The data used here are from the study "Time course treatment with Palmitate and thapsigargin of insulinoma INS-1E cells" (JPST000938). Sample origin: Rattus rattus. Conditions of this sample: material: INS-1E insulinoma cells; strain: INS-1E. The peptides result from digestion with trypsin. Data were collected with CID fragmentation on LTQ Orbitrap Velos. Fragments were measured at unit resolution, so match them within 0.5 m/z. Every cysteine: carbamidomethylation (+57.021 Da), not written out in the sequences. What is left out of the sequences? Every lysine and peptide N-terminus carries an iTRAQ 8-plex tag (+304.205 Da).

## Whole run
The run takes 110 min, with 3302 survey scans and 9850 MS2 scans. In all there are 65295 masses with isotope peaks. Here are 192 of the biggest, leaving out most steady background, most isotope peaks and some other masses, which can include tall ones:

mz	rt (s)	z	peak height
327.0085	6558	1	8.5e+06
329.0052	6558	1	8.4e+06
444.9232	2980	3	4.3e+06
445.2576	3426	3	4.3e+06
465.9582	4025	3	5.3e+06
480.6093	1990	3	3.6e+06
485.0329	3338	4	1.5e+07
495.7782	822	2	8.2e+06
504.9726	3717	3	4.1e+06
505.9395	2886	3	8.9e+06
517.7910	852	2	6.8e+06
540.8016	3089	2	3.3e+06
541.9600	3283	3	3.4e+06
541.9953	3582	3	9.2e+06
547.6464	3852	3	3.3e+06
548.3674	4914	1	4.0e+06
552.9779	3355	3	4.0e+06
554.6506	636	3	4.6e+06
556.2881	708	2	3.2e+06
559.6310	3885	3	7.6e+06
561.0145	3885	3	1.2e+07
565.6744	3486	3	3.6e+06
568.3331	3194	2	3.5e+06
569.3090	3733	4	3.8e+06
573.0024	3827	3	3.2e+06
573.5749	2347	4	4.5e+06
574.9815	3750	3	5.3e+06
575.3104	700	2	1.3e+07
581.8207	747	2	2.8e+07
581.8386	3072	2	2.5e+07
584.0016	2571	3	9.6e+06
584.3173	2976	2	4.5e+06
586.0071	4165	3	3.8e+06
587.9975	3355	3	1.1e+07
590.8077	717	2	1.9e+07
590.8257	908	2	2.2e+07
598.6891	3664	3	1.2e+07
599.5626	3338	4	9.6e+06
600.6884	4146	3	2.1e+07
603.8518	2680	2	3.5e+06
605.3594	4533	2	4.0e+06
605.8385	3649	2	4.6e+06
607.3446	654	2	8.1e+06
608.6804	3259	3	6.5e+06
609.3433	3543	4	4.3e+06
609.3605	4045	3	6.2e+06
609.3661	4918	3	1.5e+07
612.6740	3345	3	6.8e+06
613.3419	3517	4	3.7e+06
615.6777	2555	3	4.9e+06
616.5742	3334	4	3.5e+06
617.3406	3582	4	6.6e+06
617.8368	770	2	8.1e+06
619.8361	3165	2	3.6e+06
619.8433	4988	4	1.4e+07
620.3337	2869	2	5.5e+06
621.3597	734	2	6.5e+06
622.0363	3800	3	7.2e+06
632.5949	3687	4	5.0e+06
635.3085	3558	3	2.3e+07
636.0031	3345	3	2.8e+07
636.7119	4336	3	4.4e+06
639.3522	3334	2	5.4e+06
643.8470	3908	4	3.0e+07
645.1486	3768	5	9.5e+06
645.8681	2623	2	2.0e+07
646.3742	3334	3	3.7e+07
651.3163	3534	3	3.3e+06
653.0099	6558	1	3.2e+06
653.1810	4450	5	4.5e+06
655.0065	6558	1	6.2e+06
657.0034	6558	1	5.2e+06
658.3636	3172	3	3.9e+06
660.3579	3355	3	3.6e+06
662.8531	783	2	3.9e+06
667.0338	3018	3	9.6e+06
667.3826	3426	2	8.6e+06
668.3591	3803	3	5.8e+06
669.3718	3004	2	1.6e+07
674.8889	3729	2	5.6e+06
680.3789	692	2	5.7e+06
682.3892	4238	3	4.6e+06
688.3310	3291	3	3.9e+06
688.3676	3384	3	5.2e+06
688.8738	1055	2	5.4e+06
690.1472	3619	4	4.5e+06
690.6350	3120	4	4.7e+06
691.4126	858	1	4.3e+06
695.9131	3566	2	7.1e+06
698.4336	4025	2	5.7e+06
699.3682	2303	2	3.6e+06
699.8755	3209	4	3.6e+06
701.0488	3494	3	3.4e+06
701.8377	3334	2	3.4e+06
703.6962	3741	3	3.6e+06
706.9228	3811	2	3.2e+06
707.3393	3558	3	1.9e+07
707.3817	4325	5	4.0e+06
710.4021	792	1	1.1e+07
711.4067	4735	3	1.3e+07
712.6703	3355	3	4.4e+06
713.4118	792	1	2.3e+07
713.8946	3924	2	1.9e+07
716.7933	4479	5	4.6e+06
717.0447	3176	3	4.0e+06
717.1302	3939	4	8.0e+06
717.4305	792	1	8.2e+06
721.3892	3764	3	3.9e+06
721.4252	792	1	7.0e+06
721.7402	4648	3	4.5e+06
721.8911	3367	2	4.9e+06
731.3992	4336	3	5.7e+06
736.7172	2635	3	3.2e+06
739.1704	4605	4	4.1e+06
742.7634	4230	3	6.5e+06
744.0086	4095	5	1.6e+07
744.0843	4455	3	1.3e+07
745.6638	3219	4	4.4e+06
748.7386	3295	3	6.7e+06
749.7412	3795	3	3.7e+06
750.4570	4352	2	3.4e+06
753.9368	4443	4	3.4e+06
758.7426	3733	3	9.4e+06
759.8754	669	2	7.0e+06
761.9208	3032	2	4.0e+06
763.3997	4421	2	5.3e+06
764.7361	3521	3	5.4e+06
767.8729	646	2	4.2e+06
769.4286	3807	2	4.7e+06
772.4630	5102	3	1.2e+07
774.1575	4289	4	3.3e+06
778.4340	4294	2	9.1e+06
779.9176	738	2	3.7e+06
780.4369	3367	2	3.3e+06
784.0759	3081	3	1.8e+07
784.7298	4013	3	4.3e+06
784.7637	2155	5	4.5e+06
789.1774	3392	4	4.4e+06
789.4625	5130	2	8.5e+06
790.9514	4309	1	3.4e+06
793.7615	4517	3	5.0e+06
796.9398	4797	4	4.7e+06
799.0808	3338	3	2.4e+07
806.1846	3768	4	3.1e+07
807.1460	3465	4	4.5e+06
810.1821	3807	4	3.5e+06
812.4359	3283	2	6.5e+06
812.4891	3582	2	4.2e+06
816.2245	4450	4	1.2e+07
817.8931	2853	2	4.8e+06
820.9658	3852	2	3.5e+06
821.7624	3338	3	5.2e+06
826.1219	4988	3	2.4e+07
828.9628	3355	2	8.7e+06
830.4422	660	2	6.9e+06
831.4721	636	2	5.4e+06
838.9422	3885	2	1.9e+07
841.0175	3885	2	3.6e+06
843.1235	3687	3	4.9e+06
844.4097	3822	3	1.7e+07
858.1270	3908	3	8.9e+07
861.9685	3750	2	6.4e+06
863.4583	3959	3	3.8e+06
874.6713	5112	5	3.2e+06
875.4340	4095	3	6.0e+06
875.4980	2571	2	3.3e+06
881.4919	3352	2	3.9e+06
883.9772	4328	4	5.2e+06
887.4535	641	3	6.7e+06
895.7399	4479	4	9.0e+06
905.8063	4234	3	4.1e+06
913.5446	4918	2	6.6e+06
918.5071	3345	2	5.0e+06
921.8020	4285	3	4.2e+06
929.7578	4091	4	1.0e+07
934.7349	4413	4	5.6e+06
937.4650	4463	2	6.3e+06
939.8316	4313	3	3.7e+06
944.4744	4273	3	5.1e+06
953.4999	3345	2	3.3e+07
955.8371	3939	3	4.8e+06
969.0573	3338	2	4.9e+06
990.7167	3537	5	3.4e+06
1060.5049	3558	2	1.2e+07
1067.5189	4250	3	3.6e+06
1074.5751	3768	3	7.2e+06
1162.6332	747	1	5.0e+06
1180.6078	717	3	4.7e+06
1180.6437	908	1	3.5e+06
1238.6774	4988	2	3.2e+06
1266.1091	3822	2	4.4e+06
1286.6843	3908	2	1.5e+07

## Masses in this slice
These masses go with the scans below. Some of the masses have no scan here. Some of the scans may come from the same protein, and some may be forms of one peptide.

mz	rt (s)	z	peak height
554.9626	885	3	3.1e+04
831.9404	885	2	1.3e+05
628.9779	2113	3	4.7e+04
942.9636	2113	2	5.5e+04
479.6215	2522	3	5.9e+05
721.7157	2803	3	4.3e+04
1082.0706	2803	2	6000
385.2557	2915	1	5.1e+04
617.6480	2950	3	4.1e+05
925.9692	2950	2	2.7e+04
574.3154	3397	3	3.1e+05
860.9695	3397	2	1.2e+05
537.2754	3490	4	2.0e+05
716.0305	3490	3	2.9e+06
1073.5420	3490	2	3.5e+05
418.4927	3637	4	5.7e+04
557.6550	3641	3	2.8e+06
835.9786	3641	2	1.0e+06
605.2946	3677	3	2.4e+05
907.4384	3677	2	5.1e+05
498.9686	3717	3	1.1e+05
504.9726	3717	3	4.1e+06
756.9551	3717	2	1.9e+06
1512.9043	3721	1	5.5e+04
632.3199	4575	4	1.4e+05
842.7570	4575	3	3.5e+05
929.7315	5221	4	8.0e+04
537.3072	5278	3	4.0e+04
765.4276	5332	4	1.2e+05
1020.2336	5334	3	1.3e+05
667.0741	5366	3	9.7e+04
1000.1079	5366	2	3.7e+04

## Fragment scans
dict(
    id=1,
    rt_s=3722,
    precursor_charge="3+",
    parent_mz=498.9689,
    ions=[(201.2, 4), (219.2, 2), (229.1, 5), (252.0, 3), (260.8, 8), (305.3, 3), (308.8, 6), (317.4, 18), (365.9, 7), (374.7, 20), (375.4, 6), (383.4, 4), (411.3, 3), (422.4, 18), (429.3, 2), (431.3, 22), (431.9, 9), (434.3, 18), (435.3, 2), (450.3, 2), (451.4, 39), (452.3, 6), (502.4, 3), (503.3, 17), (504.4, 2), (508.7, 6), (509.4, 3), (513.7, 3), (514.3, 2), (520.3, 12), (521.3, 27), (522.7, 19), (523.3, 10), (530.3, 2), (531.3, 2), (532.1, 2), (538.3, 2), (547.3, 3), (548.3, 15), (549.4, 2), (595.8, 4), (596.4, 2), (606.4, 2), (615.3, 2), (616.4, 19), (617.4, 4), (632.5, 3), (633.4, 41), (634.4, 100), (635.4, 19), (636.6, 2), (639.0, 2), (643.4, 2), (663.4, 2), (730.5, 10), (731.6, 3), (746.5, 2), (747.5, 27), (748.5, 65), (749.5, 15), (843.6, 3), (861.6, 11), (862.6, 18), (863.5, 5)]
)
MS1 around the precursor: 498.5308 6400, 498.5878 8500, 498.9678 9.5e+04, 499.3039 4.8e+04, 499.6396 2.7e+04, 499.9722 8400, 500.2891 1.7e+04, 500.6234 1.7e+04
Peptide call: ESILDLS[Dehydrated]K (0.90)
Protein: U6 snRNA-associated Sm-like protein LSm7 (Lsm7, A0A8I5ZMR4, Rattus norvegicus)
Ion assignments: 317.4 is y3 2+ | 374.7 is y4 2+ or b4 2+ | 422.4 is y5-H2O 2+ | 431.3 is y5 2+ | 434.3 is b1 | 435.3 is b1 M+1 | 451.4 is y1 | 452.3 is y1 M+1 | 502.4 is y2-H2O | 503.3 is b2-H2O or y2-NH3 | 520.3 is y2 | 521.3 is b2 | 522.7 is b7 2+ or y7-H2O 2+ | 606.4 is a3 | 616.4 is b3-H2O or y3-NH3 | 633.4 is y3 | 634.4 is b3 | 635.4 is b3 M+1 | 730.5 is y4-H2O | 731.6 is y4-H2O M+1 | 747.5 is b4 | 748.5 is y4 | 749.5 is y4 M+1 | 843.6 is y5-H2O | 861.6 is y5 | 862.6 is b5 | 863.5 is b5 M+1

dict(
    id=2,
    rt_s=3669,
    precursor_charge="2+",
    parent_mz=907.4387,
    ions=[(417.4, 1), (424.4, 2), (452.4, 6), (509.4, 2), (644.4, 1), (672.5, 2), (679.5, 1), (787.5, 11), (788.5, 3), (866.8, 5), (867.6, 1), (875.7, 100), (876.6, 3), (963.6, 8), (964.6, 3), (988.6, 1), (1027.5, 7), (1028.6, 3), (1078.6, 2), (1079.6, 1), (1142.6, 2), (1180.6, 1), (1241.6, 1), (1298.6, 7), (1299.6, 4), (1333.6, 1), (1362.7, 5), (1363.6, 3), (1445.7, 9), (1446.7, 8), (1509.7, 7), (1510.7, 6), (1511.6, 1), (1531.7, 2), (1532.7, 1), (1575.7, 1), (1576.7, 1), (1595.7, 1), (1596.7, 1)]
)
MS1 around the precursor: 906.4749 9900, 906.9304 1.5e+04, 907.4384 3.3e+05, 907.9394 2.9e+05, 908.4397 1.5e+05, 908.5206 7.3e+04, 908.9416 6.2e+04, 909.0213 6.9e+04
Peptide call: FGYDSNM[Oxidation]YVLER (0.99)
Protein: Centrosomal protein 170B (Cep170b, D4A1G8, Rattus norvegicus)
Ion assignments: 424.4 is a1 | 452.4 is b1 | 509.4 is b2 | 644.4 is a3 | 672.5 is b3 | 679.5 is y5 | 787.5 is b4 | 788.5 is b4 M+1 | 988.6 is b6 | 1027.5 is y8 | 1028.6 is y8 M+1 | 1298.6 is b8 | 1299.6 is b8 M+1 | 1362.7 is y11 | 1363.6 is y11 M+1

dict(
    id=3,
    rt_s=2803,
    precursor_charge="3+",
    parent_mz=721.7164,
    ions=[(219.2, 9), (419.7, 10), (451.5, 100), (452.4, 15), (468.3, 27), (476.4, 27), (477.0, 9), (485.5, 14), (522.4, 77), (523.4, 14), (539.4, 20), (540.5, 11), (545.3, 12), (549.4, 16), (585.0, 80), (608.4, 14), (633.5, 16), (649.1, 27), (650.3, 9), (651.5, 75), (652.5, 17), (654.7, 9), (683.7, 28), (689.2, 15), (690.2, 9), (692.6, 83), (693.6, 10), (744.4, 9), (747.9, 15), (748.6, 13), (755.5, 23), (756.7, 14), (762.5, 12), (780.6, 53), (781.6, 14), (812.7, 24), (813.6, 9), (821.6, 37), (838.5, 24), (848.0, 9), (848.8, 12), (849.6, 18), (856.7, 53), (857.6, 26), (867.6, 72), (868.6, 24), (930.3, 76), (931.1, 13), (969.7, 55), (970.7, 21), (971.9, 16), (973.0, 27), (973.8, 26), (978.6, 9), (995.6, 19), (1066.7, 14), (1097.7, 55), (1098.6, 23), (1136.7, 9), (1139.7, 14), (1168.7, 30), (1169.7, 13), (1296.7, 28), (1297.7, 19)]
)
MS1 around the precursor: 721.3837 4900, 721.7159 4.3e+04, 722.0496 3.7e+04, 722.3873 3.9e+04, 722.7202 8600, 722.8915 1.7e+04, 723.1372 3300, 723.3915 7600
Peptide call: YASETLQAQSEEAK (0.99)
Protein: Pre-mRNA-splicing factor ISY1 homolog (Isy1, Q6AYB3, Rattus norvegicus)
Ion assignments: 451.5 is y1 | 452.4 is y1 M+1 | 468.3 is b1 | 522.4 is y2 | 523.4 is y2 M+1 | 539.4 is b2 | 549.4 is b7 2+ | 585.0 is b8 2+ | 608.4 is b3-H2O | 633.5 is y3-H2O | 649.1 is b9 2+ | 651.5 is y3 | 652.5 is y3 M+1 | 654.7 is y9 2+ | 692.6 is b10 2+ | 755.5 is b4 | 756.7 is b4 M+1 | 780.6 is y4 | 781.6 is y4 M+1 | 821.6 is b12 2+ | 838.5 is b5-H2O | 848.8 is y13 2+ | 856.7 is b5 or b13 2+ | 867.6 is y5 | 868.6 is y5 M+1 | 969.7 is b6 | 970.7 is b6 M+1 | 978.6 is y6-NH3 | 995.6 is y6 | 1066.7 is y7 | 1097.7 is b7 | 1098.6 is b7 M+1 | 1168.7 is b8 | 1169.7 is b8 M+1 | 1296.7 is b9 | 1297.7 is b9 M+1

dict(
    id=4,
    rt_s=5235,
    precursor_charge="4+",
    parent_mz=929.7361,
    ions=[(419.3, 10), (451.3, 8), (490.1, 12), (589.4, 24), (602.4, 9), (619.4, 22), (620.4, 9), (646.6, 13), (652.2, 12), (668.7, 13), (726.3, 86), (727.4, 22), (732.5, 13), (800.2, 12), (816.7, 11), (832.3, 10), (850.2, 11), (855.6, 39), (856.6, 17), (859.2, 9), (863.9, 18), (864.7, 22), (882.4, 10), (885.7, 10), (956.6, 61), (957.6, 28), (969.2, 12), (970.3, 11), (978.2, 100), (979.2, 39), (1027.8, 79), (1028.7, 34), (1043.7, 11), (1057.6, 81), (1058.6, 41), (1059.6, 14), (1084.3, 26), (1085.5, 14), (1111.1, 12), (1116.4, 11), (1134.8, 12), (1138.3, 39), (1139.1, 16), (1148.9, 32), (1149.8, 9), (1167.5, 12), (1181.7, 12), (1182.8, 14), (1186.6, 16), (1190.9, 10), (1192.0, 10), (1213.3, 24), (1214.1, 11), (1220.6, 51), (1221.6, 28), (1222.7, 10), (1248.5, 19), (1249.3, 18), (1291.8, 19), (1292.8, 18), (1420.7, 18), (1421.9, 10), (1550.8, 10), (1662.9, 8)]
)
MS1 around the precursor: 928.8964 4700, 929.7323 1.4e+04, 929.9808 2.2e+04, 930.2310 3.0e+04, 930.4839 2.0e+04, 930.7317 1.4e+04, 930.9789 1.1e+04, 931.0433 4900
Peptide call: NAEIGNKDFELDVLEEAYTTEHW[Oxidation]LVR (0.35); or something else (0.65)
Protein: Dolichyl-diphosphooligosaccharide--protein glycosyltransferase subunit STT3A (Stt3a, A0A8I6AND0, Rattus norvegicus), if the peptide is right
Ion assignments: 419.3 is b1 | 589.4 is y4 | 602.4 is b3-NH3 | 619.4 is b3 | 620.4 is b3 M+1 | 646.6 is y10 2+ | 668.7 is b7 2+ | 726.3 is b8 2+ | 732.5 is b4 | 832.3 is y13 2+ | 855.6 is y6 | 856.6 is y6 M+1 | 956.6 is y7 | 957.6 is y7 M+1 | 978.2 is b12 2+ | 1027.8 is b13 2+ | 1057.6 is y8 | 1058.6 is y8 M+1 | 1084.3 is b14 2+ | 1148.9 is b15 2+ | 1213.3 is b16 2+ | 1220.6 is y9 | 1221.6 is y9 M+1 | 1291.8 is y10 | 1292.8 is y10 M+1 | 1420.7 is y11 | 1421.9 is y11 M+1 | 1662.9 is y13

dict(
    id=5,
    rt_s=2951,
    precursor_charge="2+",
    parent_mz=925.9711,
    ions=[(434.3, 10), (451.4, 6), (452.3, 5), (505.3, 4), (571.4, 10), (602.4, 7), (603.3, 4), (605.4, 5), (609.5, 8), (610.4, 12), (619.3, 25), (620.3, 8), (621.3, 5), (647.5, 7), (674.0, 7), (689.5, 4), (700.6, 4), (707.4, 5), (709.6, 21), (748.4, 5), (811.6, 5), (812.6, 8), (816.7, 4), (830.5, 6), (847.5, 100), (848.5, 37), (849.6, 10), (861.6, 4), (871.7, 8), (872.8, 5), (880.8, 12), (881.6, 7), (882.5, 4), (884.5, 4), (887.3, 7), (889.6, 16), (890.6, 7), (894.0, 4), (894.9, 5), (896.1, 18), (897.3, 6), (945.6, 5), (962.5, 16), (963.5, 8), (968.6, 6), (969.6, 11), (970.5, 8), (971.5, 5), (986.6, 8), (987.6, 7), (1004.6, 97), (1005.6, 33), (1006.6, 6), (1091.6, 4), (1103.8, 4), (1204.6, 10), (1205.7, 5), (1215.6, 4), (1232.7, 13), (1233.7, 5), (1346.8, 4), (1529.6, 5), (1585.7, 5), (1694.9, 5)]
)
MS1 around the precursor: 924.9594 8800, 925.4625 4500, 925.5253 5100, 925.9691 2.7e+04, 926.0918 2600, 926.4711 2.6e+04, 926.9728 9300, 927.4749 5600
Peptide call: EGRLEDVENLGCR (0.99)
Protein: Anaphase promoting complex subunit 7 (Anapc7, D3ZIT4, Rattus norvegicus)
Ion assignments: 434.3 is b1 | 505.3 is y4 | 602.4 is y5-NH3 | 619.3 is y5 | 620.3 is y5 M+1 | 647.5 is b3 | 709.6 is y12 2+ | 748.4 is y6 | 847.5 is y7 | 848.5 is y7 M+1 | 861.6 is a5 | 871.7 is b5-H2O | 872.8 is b5-H2O M+1 | 889.6 is b5 | 890.6 is b5 M+1 | 945.6 is y8-NH3 | 962.5 is y8 | 963.5 is y8 M+1 | 986.6 is b6-H2O | 1004.6 is b6 | 1005.6 is b6 M+1 | 1091.6 is y9 | 1103.8 is b7 | 1204.6 is y10 | 1205.7 is y10 M+1 | 1215.6 is b8-NH3 | 1232.7 is b8 | 1233.7 is b8 M+1 | 1346.8 is b9

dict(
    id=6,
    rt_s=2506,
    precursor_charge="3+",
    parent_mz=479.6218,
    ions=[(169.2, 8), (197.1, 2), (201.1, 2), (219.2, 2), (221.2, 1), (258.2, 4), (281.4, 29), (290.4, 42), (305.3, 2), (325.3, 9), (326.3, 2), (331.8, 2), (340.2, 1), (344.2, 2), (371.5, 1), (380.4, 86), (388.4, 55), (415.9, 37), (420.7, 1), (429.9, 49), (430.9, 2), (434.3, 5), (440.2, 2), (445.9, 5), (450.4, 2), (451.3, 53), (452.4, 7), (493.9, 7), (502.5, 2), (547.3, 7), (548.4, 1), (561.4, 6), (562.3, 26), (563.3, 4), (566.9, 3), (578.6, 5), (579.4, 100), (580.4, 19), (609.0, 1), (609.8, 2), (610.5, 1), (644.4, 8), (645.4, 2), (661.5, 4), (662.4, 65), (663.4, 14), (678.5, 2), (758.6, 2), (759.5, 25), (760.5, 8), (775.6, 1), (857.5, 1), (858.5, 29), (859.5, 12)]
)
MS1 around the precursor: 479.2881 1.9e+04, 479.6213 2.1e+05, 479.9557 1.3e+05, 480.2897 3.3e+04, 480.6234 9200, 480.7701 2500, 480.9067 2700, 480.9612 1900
Peptide call: ELDPVQK (0.99)
Protein: ATP synthase peripheral stalk subunit F6, mitochondrial (Atp5pf, P21571, Rattus norvegicus)
Ion assignments: 290.4 is y2 2+ | 380.4 is b4 2+ | 388.4 is y4 2+ | 429.9 is b5 2+ | 445.9 is y5 2+ | 451.3 is y1 | 452.4 is y1 M+1 | 502.5 is y6 2+ | 547.3 is b2 | 548.4 is b2 M+1 | 561.4 is y2-H2O | 562.3 is y2-NH3 | 563.3 is y2-NH3 M+1 | 579.4 is y2 | 580.4 is y2 M+1 | 644.4 is b3-H2O | 645.4 is b3-H2O M+1 | 661.5 is y3-NH3 | 662.4 is b3 | 663.4 is b3 M+1 | 759.5 is b4 | 760.5 is b4 M+1 | 775.6 is y4 | 858.5 is b5 | 859.5 is b5 M+1

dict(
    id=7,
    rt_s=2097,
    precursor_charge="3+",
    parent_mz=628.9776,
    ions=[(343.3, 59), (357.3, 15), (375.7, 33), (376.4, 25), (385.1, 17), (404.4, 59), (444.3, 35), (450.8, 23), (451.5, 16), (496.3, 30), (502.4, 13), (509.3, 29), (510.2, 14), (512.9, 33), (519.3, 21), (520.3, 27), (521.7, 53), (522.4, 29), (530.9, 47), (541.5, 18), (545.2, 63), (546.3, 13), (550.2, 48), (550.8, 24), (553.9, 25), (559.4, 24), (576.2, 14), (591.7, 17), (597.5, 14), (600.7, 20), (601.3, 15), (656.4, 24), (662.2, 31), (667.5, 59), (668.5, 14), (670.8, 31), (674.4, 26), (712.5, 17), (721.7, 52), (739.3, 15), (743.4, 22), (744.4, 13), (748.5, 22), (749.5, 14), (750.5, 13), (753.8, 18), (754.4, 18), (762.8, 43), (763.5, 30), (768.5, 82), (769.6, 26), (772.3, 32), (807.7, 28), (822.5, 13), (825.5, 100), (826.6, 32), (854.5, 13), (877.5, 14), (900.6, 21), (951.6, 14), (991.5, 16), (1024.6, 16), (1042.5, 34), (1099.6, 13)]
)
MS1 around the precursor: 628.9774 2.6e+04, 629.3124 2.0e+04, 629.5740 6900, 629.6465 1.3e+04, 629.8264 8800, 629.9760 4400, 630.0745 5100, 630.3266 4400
Peptide call: AGSFTGPSDSETTPAR (0.99)
Protein: Centrosomal protein 170B (Cep170b, D4A1G8, Rattus norvegicus)
Ion assignments: 343.3 is y3 | 376.4 is b1 | 444.3 is y4 | 496.3 is b8-H2O 2+ | 520.3 is b3 | 530.9 is y10 2+ | 553.9 is b9-H2O 2+ | 559.4 is y11 2+ | 597.5 is b10-H2O 2+ | 656.4 is y6-H2O | 667.5 is b4 | 668.5 is b4 M+1 | 670.8 is b11 2+ | 674.4 is y6 | 712.5 is b12-H2O 2+ | 721.7 is b12 2+ | 743.4 is y7-H2O | 768.5 is b5 | 769.6 is b5 M+1 | 772.3 is b13 2+ | 825.5 is b6 | 826.6 is b6 M+1 | 991.5 is b8-H2O

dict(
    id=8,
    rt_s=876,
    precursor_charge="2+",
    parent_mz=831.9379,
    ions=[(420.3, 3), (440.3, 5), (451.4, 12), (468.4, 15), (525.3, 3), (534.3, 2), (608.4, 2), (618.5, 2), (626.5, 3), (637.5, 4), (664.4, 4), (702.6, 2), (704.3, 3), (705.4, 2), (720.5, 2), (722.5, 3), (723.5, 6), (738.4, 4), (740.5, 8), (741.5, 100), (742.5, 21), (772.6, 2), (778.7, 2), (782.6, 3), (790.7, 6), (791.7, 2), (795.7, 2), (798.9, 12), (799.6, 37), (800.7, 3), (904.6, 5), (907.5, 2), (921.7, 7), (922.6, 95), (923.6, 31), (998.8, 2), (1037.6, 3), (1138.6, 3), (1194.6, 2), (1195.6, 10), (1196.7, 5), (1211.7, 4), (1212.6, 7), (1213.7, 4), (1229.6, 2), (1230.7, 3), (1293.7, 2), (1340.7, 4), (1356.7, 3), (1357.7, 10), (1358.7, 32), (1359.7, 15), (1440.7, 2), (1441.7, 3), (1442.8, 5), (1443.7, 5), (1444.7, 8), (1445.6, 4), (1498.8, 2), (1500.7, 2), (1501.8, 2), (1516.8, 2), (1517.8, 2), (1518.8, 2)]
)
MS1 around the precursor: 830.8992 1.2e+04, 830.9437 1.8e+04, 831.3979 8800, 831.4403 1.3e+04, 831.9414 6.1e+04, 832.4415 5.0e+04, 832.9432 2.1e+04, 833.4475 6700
Peptide call: YGTDPSTGEK (0.99)
Protein: RING-type E3 ubiquitin-protein ligase PPIL2 (Ppil2, A6JSN3, Rattus norvegicus)
Ion assignments: 440.3 is a1 | 451.4 is y1 | 468.4 is b1 | 525.3 is b2 | 608.4 is b3-H2O | 626.5 is b3 | 637.5 is y3 | 720.5 is y4-H2O | 723.5 is b4-H2O | 738.4 is y4 | 741.5 is b4 | 742.5 is b4 M+1 | 904.6 is y6-H2O | 907.5 is b6-H2O | 922.6 is y6 | 923.6 is y6 M+1 | 1037.6 is y7 | 1138.6 is y8 | 1194.6 is b9-H2O | 1195.6 is y9 | 1196.7 is y9 M+1 | 1212.6 is b9 | 1213.7 is b9 M+1

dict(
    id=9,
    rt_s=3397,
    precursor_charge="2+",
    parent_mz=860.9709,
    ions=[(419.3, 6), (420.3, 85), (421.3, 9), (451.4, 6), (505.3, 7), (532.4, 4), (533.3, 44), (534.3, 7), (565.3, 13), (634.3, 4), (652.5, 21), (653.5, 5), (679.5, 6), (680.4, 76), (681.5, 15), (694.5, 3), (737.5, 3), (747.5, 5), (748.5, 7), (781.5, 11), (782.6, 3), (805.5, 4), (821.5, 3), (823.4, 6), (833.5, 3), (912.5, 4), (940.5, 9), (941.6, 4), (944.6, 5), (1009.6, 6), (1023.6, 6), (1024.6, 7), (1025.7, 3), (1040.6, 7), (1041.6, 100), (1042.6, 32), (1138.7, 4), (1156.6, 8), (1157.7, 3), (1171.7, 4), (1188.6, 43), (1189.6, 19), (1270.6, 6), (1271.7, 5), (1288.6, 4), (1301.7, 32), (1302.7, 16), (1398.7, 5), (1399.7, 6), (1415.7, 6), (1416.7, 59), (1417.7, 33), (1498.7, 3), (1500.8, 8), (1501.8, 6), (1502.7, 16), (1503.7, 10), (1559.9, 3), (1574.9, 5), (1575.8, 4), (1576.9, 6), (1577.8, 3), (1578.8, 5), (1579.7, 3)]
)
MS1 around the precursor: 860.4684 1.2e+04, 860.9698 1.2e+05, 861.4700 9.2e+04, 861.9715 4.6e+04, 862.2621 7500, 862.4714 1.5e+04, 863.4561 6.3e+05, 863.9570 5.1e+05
Peptide call: DIFPYSENK (0.99)
Protein: PC4 and SFRS1-interacting protein (Psip1, Q812D1, Rattus norvegicus)
Ion assignments: 420.3 is b1 | 421.3 is b1 M+1 | 451.4 is y1 | 505.3 is a2 | 533.3 is b2 | 534.3 is b2 M+1 | 565.3 is y2 | 652.5 is a3 | 680.4 is b3 | 681.5 is b3 M+1 | 694.5 is y3 | 781.5 is y4 | 782.6 is y4 M+1 | 912.5 is a5 | 940.5 is b5 | 941.6 is b5 M+1 | 944.6 is y5 | 1009.6 is b6-H2O | 1023.6 is y6-H2O | 1024.6 is y6-NH3 | 1025.7 is y6-NH3 M+1 | 1041.6 is y6 | 1042.6 is y6 M+1 | 1138.7 is b7-H2O | 1156.6 is b7 | 1157.7 is b7 M+1 | 1171.7 is y7-NH3 | 1188.6 is y7 | 1189.6 is y7 M+1 | 1270.6 is b8 | 1271.7 is b8 M+1 | 1301.7 is y8 | 1302.7 is y8 M+1

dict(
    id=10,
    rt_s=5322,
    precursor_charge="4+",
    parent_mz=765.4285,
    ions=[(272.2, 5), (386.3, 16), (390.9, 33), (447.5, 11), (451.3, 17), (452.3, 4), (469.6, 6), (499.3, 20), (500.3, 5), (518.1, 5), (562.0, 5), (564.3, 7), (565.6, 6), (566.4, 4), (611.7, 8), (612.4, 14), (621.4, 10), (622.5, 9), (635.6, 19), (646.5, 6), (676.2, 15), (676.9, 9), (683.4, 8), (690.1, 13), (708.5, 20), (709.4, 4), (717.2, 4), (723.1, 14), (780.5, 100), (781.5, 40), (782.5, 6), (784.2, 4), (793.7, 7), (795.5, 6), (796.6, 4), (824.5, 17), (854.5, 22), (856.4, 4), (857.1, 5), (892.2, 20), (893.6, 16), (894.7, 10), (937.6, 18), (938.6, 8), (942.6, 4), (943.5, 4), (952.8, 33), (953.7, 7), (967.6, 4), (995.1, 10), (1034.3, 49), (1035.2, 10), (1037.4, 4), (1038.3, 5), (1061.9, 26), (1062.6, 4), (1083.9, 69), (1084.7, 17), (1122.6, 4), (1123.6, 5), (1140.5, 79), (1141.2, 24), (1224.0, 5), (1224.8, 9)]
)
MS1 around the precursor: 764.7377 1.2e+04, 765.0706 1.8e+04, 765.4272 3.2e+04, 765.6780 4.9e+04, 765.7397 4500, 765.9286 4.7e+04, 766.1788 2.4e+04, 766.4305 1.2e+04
Peptide call: YVQELPLEDDGALRYVLPAILNPR (0.99)
Protein: von Willebrand factor A domain-containing protein 5A (Vwa5al1, D4A1U8, Rattus norvegicus)
Ion assignments: 272.2 is y2 | 386.3 is y3 | 390.9 is y7 2+ | 447.5 is y8 2+ | 499.3 is y4 | 500.3 is y4 M+1 | 612.4 is y5 | 683.4 is y6 | 708.5 is y19 3+ | 780.5 is y7 | 781.5 is y7 M+1 | 824.5 is b4 | 892.2 is y16 2+ | 893.6 is y8 | 894.7 is y8 M+1 | 937.6 is b5 | 938.6 is b5 M+1 | 943.5 is b14-H2O 2+ | 952.8 is b14 2+ | 1034.3 is b15 2+ | 1061.9 is y19 2+ | 1083.9 is b16 2+ | 1140.5 is b17 2+

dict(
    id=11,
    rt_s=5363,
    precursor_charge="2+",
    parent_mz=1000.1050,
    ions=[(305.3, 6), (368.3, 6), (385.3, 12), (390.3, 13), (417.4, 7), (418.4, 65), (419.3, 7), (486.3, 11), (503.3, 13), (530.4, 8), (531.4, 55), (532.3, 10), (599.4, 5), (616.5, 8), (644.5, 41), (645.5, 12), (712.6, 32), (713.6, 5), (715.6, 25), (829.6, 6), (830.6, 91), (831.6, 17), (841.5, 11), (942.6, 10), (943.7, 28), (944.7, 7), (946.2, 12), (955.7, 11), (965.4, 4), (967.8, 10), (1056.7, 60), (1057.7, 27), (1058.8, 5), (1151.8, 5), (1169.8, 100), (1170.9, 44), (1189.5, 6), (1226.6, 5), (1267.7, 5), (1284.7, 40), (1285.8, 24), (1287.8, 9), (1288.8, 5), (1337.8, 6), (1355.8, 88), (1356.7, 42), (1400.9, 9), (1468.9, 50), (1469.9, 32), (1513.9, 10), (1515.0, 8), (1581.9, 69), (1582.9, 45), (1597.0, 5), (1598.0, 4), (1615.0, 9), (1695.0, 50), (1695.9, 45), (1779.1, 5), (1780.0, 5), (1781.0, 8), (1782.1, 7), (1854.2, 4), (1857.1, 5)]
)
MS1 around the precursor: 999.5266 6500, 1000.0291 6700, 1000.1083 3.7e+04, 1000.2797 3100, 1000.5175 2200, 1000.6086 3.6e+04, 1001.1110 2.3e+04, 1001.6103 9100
Peptide call: LLLADLGGTELLTPLR (0.99)
Protein: von Willebrand factor A domain-containing protein 5A (Vwa5al1, D4A1U8, Rattus norvegicus)
Ion assignments: 368.3 is y3-NH3 | 385.3 is y3 | 390.3 is a1 | 418.4 is b1 | 419.3 is b1 M+1 | 486.3 is y4 | 503.3 is a2 | 531.4 is b2 | 532.3 is b2 M+1 | 599.4 is y5 | 616.5 is a3 | 644.5 is b3 | 645.5 is b3 M+1 | 712.6 is y6 | 713.6 is y6 M+1 | 715.6 is b4 | 830.6 is b5 | 831.6 is b5 M+1 | 841.5 is y7 | 942.6 is y8 | 943.7 is b6 | 944.7 is b6 M+1 | 1056.7 is y10 | 1151.8 is y11-H2O | 1169.8 is y11 | 1170.9 is y11 M+1 | 1267.7 is y12-NH3 | 1284.7 is y12 | 1285.8 is y12 M+1 | 1287.8 is b10 | 1288.8 is b10 M+1 | 1337.8 is y13-H2O | 1355.8 is y13 | 1356.7 is y13 M+1 | 1400.9 is b11 | 1468.9 is y14 | 1469.9 is y14 M+1 | 1513.9 is b12 | 1515.0 is b12 M+1 | 1581.9 is y15 | 1582.9 is y15 M+1 | 1597.0 is b13-H2O | 1615.0 is b13

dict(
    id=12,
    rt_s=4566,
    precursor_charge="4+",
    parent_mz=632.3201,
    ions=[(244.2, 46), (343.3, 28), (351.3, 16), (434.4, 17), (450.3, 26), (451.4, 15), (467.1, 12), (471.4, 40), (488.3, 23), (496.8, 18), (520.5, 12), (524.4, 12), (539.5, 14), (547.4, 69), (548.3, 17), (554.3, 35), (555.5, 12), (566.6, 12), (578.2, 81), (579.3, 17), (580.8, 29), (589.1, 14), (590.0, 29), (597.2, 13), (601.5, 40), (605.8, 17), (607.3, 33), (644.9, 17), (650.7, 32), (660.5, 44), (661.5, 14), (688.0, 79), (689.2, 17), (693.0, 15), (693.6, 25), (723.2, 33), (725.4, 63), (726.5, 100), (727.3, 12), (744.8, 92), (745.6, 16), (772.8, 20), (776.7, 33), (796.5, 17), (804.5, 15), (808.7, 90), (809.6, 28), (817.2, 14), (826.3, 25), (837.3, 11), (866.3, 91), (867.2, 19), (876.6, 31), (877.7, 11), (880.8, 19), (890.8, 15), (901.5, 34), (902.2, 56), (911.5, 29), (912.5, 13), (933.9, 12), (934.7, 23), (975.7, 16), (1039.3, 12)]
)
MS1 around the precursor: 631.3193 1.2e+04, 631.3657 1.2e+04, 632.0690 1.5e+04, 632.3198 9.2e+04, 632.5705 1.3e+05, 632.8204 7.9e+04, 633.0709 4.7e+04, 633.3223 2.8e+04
Peptide call: EILSEVERNLQDAM[Dioxidation]QVCR (0.85); or something else (0.15)
Protein: T-complex protein 1 subunit gamma (Cct3, Q6P502, Rattus norvegicus)
Ion assignments: 434.4 is y3 or b1 | 520.5 is y8 2+ | 547.4 is b2 | 548.3 is b2 M+1 | 660.5 is b3 | 661.5 is b3 M+1 | 688.0 is b9 2+ | 725.4 is y5 | 744.8 is b10 2+ | 776.7 is y12 2+ | 796.5 is y6 | 808.7 is b11 2+ | 826.3 is y13 2+ | 866.3 is b12 2+ | 876.6 is b5 | 877.7 is b5 M+1 | 890.8 is y14 2+ | 901.5 is b13 2+ | 911.5 is y7 | 912.5 is y7 M+1 | 933.9 is y15 2+ | 975.7 is b6

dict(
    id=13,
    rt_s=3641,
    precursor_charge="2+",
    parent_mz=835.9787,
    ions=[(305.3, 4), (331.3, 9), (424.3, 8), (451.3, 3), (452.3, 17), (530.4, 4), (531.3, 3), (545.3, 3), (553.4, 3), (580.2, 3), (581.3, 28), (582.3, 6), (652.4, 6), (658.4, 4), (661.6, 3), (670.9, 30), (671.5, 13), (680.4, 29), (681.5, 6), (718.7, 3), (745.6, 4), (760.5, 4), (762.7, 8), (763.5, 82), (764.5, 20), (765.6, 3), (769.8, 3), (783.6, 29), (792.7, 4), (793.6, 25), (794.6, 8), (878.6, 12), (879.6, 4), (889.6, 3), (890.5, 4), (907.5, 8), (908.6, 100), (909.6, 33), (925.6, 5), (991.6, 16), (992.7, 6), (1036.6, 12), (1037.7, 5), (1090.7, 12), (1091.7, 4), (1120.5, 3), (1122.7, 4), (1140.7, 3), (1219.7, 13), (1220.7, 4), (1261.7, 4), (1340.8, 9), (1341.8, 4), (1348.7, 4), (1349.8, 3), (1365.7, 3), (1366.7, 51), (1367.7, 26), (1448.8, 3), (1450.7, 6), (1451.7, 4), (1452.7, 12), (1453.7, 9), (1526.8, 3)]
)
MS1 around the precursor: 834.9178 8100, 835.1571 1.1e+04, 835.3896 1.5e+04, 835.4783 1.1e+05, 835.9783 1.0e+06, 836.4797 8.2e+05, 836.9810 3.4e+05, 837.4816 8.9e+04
Peptide call: FEVLDKPQS (0.99)
Protein: ATP synthase peripheral stalk subunit F6, mitochondrial (Atp5pf, P21571, Rattus norvegicus)
Ion assignments: 331.3 is y3 | 424.3 is a1 | 452.3 is b1 | 553.4 is a2 | 581.3 is b2 | 582.3 is b2 M+1 | 652.4 is a3 | 670.9 is b6 2+ | 680.4 is b3 | 681.5 is b3 M+1 | 745.6 is y4-H2O | 763.5 is y4 | 764.5 is y4 M+1 | 783.6 is b8 2+ | 793.6 is b4 | 794.6 is b4 M+1 | 878.6 is y5 | 879.6 is y5 M+1 | 890.5 is b5-H2O | 908.6 is b5 | 909.6 is b5 M+1 | 991.6 is y6 | 992.7 is y6 M+1 | 1090.7 is y7 | 1091.7 is y7 M+1 | 1219.7 is y8 | 1220.7 is y8 M+1 | 1340.8 is b6 | 1341.8 is b6 M+1

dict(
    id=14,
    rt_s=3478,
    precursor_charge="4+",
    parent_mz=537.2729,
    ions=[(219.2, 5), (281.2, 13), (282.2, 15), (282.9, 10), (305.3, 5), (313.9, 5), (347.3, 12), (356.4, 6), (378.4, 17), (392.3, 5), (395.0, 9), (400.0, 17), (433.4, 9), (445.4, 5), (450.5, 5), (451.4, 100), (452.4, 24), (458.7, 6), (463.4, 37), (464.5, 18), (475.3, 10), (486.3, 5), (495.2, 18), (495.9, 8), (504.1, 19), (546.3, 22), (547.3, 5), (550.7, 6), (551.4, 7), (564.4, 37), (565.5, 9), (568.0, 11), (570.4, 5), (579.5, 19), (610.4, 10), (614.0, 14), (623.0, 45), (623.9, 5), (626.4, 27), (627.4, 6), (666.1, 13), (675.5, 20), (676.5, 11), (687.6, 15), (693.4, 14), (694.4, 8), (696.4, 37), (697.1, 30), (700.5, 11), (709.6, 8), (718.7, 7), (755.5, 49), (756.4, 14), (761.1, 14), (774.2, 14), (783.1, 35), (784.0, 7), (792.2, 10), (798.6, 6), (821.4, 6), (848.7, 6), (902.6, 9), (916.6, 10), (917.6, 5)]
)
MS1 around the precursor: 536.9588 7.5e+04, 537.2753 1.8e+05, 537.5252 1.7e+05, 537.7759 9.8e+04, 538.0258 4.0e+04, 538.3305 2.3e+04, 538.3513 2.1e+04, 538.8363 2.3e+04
Peptide call: SAYEFSETESM[Oxidation]LK (0.99)
Protein: Leukotriene A-4 hydrolase (Lta4h, P30349, Rattus norvegicus)
Ion assignments: 282.9 is y2 2+ | 356.4 is y3 2+ | 392.3 is b1 | 400.0 is y4 2+ | 433.4 is y1-H2O | 445.4 is b2-H2O | 451.4 is y1 | 452.4 is y1 M+1 | 463.4 is b2 | 564.4 is y2 | 565.5 is y2 M+1 | 570.4 is y7-H2O 2+ | 579.5 is y7 2+ | 610.4 is b8 2+ | 614.0 is y8-H2O 2+ | 623.0 is y8 2+ | 626.4 is b3 | 627.4 is b3 M+1 | 666.1 is b9-H2O 2+ | 687.6 is y9-H2O 2+ | 696.4 is y9 2+ | 709.6 is b10-H2O 2+ | 755.5 is b4 | 756.4 is b4 M+1 | 761.1 is y10 2+ | 783.1 is b11-H2O 2+ | 792.2 is b11 2+ | 798.6 is y4 | 902.6 is b5

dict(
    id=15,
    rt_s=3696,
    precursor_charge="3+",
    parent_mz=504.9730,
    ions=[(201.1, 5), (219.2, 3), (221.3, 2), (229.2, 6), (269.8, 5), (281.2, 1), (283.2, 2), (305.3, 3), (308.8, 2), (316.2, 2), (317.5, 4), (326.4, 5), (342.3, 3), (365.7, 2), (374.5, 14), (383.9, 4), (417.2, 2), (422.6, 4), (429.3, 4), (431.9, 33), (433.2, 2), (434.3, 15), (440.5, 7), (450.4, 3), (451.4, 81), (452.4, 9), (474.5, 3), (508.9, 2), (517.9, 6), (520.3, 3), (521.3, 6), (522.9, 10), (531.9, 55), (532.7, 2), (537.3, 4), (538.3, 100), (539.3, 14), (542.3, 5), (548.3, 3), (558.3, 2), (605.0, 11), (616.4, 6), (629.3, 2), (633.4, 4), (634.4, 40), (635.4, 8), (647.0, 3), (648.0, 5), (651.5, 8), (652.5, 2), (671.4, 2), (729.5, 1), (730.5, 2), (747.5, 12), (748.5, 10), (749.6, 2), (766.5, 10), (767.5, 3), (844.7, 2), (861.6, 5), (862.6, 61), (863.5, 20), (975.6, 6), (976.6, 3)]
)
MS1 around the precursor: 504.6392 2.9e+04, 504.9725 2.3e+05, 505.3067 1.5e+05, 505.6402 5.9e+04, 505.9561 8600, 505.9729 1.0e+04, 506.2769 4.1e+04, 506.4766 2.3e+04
Against scan 1, the neutral mass is about 18.01 Da heavier. Recurring here: that scan's b1, b3, b4, b5 and y1. Shifted by that mass, divided by the ion's charge: that scan's y2 to 538.3, y3 to 651.5, y4 to 766.5, y5 2+ to 440.5.
Peptide call: ESILDLSK (0.99)
Protein: U6 snRNA-associated Sm-like protein LSm7 (Lsm7, A0A8I5ZMR4, Rattus norvegicus)
Ion assignments: 269.8 is y2 2+ | 374.5 is b4 2+ | 383.9 is y4 2+ | 431.9 is b5 2+ | 434.3 is b1 | 440.5 is y5 2+ | 451.4 is y1 | 452.4 is y1 M+1 | 522.9 is b7-H2O 2+ | 531.9 is b7 2+ | 538.3 is y2 | 539.3 is y2 M+1 | 616.4 is b3-H2O | 633.4 is y3-H2O | 634.4 is b3 | 635.4 is b3 M+1 | 651.5 is y3 | 652.5 is y3 M+1 | 747.5 is b4 | 766.5 is y4 | 767.5 is y4 M+1 | 862.6 is b5 | 863.5 is b5 M+1 | 975.6 is b6 | 976.6 is b6 M+1

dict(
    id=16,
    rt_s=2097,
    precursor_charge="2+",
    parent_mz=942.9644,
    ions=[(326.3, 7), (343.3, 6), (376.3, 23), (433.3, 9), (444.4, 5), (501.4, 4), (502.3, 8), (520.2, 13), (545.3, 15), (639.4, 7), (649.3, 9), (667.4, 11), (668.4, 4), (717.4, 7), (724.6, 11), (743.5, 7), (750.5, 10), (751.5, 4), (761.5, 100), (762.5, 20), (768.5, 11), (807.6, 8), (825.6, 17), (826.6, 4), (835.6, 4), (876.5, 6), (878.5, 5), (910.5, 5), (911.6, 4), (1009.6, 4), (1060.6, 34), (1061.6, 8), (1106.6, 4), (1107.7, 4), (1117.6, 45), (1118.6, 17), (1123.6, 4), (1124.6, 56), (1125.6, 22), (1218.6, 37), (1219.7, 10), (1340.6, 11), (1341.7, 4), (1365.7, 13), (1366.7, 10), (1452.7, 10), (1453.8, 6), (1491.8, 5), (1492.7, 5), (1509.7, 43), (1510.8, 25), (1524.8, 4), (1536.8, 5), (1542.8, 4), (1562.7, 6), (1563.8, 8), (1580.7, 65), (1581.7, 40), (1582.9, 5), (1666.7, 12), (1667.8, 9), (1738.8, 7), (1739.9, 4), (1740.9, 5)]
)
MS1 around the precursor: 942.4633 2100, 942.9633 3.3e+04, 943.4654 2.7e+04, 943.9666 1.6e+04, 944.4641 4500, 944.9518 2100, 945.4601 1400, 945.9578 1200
The same neutral mass as scan 7, at another charge and at about the same time. The peaks in common include scan 7's b1, b3, b4, b5, b6, y3 and y4.
Peptide call: AGSFTGPSDSETTPAR (0.99)
Protein: Centrosomal protein 170B (Cep170b, D4A1G8, Rattus norvegicus)
Ion assignments: 326.3 is y3-NH3 | 343.3 is y3 | 376.3 is b1 | 433.3 is b2 | 444.4 is y4 | 502.3 is b3-H2O | 520.2 is b3 | 545.3 is y5 | 639.4 is a4 | 649.3 is b4-H2O | 667.4 is b4 | 668.4 is b4 M+1 | 743.5 is y7-H2O | 750.5 is b5-H2O | 751.5 is b5-H2O M+1 | 761.5 is y7 | 762.5 is y7 M+1 | 768.5 is b5 | 807.6 is b6-H2O | 825.6 is b6 | 826.6 is b6 M+1 | 876.5 is y8 | 1009.6 is b8 | 1060.6 is y10 | 1061.6 is y10 M+1 | 1106.6 is b9-H2O | 1107.7 is b9-H2O M+1 | 1117.6 is y11 | 1118.6 is y11 M+1 | 1124.6 is b9 | 1125.6 is b9 M+1 | 1218.6 is y12 | 1219.7 is y12 M+1 | 1340.6 is b11 | 1341.7 is b11 M+1 | 1365.7 is y13 | 1366.7 is y13 M+1 | 1452.7 is y14 | 1453.8 is y14 M+1 | 1491.8 is y15-H2O | 1509.7 is y15 | 1510.8 is y15 M+1 | 1524.8 is b13-H2O | 1542.8 is b13

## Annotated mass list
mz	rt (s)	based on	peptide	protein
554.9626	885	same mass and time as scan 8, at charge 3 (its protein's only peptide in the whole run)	YGTDPSTGEK	Ppil2 (rests on one peptide)
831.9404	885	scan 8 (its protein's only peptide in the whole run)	YGTDPSTGEK	Ppil2 (rests on one peptide)
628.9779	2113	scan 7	AGSFTGPSDSETTPAR	Cep170b
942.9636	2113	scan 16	AGSFTGPSDSETTPAR	Cep170b
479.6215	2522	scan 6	ELDPVQK	Atp5pf
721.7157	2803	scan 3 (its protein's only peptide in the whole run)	YASETLQAQSEEAK	Isy1 (rests on one peptide)
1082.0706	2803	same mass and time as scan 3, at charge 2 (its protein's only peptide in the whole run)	YASETLQAQSEEAK	Isy1 (rests on one peptide)
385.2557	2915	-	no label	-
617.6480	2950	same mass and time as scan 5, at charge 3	EGRLEDVENLGCR	Anapc7
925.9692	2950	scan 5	EGRLEDVENLGCR	Anapc7
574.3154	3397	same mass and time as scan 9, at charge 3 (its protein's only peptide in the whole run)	DIFPYSENK	Psip1 (rests on one peptide)
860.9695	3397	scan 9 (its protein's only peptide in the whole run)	DIFPYSENK	Psip1 (rests on one peptide)
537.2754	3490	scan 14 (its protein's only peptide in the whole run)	SAYEFSETESM[Oxidation]LK	Lta4h (rests on one peptide)
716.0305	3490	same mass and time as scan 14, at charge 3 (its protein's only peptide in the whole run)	SAYEFSETESM[Oxidation]LK	Lta4h (rests on one peptide)
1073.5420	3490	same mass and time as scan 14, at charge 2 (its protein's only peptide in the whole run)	SAYEFSETESM[Oxidation]LK	Lta4h (rests on one peptide)
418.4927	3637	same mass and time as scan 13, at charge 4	FEVLDKPQS	Atp5pf
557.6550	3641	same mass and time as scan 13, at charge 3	FEVLDKPQS	Atp5pf
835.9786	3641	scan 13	FEVLDKPQS	Atp5pf
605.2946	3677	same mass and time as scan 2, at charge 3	FGYDSNM[Oxidation]YVLER	Cep170b
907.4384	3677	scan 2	FGYDSNM[Oxidation]YVLER	Cep170b
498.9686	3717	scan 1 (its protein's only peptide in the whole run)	ESILDLS[Dehydrated]K	Lsm7 (rests on one peptide)
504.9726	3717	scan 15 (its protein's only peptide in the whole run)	ESILDLSK	Lsm7 (rests on one peptide)
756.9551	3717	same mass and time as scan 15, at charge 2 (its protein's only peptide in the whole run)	ESILDLSK	Lsm7 (rests on one peptide)
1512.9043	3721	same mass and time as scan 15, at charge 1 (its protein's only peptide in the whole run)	ESILDLSK	Lsm7 (rests on one peptide)
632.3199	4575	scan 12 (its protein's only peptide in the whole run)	EILSEVERNLQDAM[Dioxidation]QVCR	Cct3 (rests on one peptide)
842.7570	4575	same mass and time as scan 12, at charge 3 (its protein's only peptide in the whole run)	EILSEVERNLQDAM[Dioxidation]QVCR	Cct3 (rests on one peptide)
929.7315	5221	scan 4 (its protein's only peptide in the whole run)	NAEIGNKDFELDVLEEAYTTEHW[Oxidation]LVR (only a guess)	Stt3a, if the peptide is right (rests on one peptide)
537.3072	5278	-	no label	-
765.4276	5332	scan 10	YVQELPLEDDGALRYVLPAILNPR	Vwa5al1
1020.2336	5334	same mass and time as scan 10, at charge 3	YVQELPLEDDGALRYVLPAILNPR	Vwa5al1
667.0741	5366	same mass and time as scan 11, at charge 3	LLLADLGGTELLTPLR	Vwa5al1
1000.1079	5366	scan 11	LLLADLGGTELLTPLR	Vwa5al1

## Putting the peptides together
- Scans 2, 7 and 16: 2 peptides of Centrosomal protein 170B (Cep170b, D4A1G8, Rattus norvegicus). These scans cover residues 89-100 and 1164-1179 of its 1575 residues.
- Scans 6 and 13: 2 peptides of ATP synthase peripheral stalk subunit F6, mitochondrial (Atp5pf, P21571, Rattus norvegicus). These scans cover residues 35-41 and 100-108 of its 108 residues.
- Scans 10 and 11: 2 peptides of von Willebrand factor A domain-containing protein 5A (Vwa5al1, D4A1U8, Rattus norvegicus). These scans cover residues 246-269 and 476-491 of its 915 residues.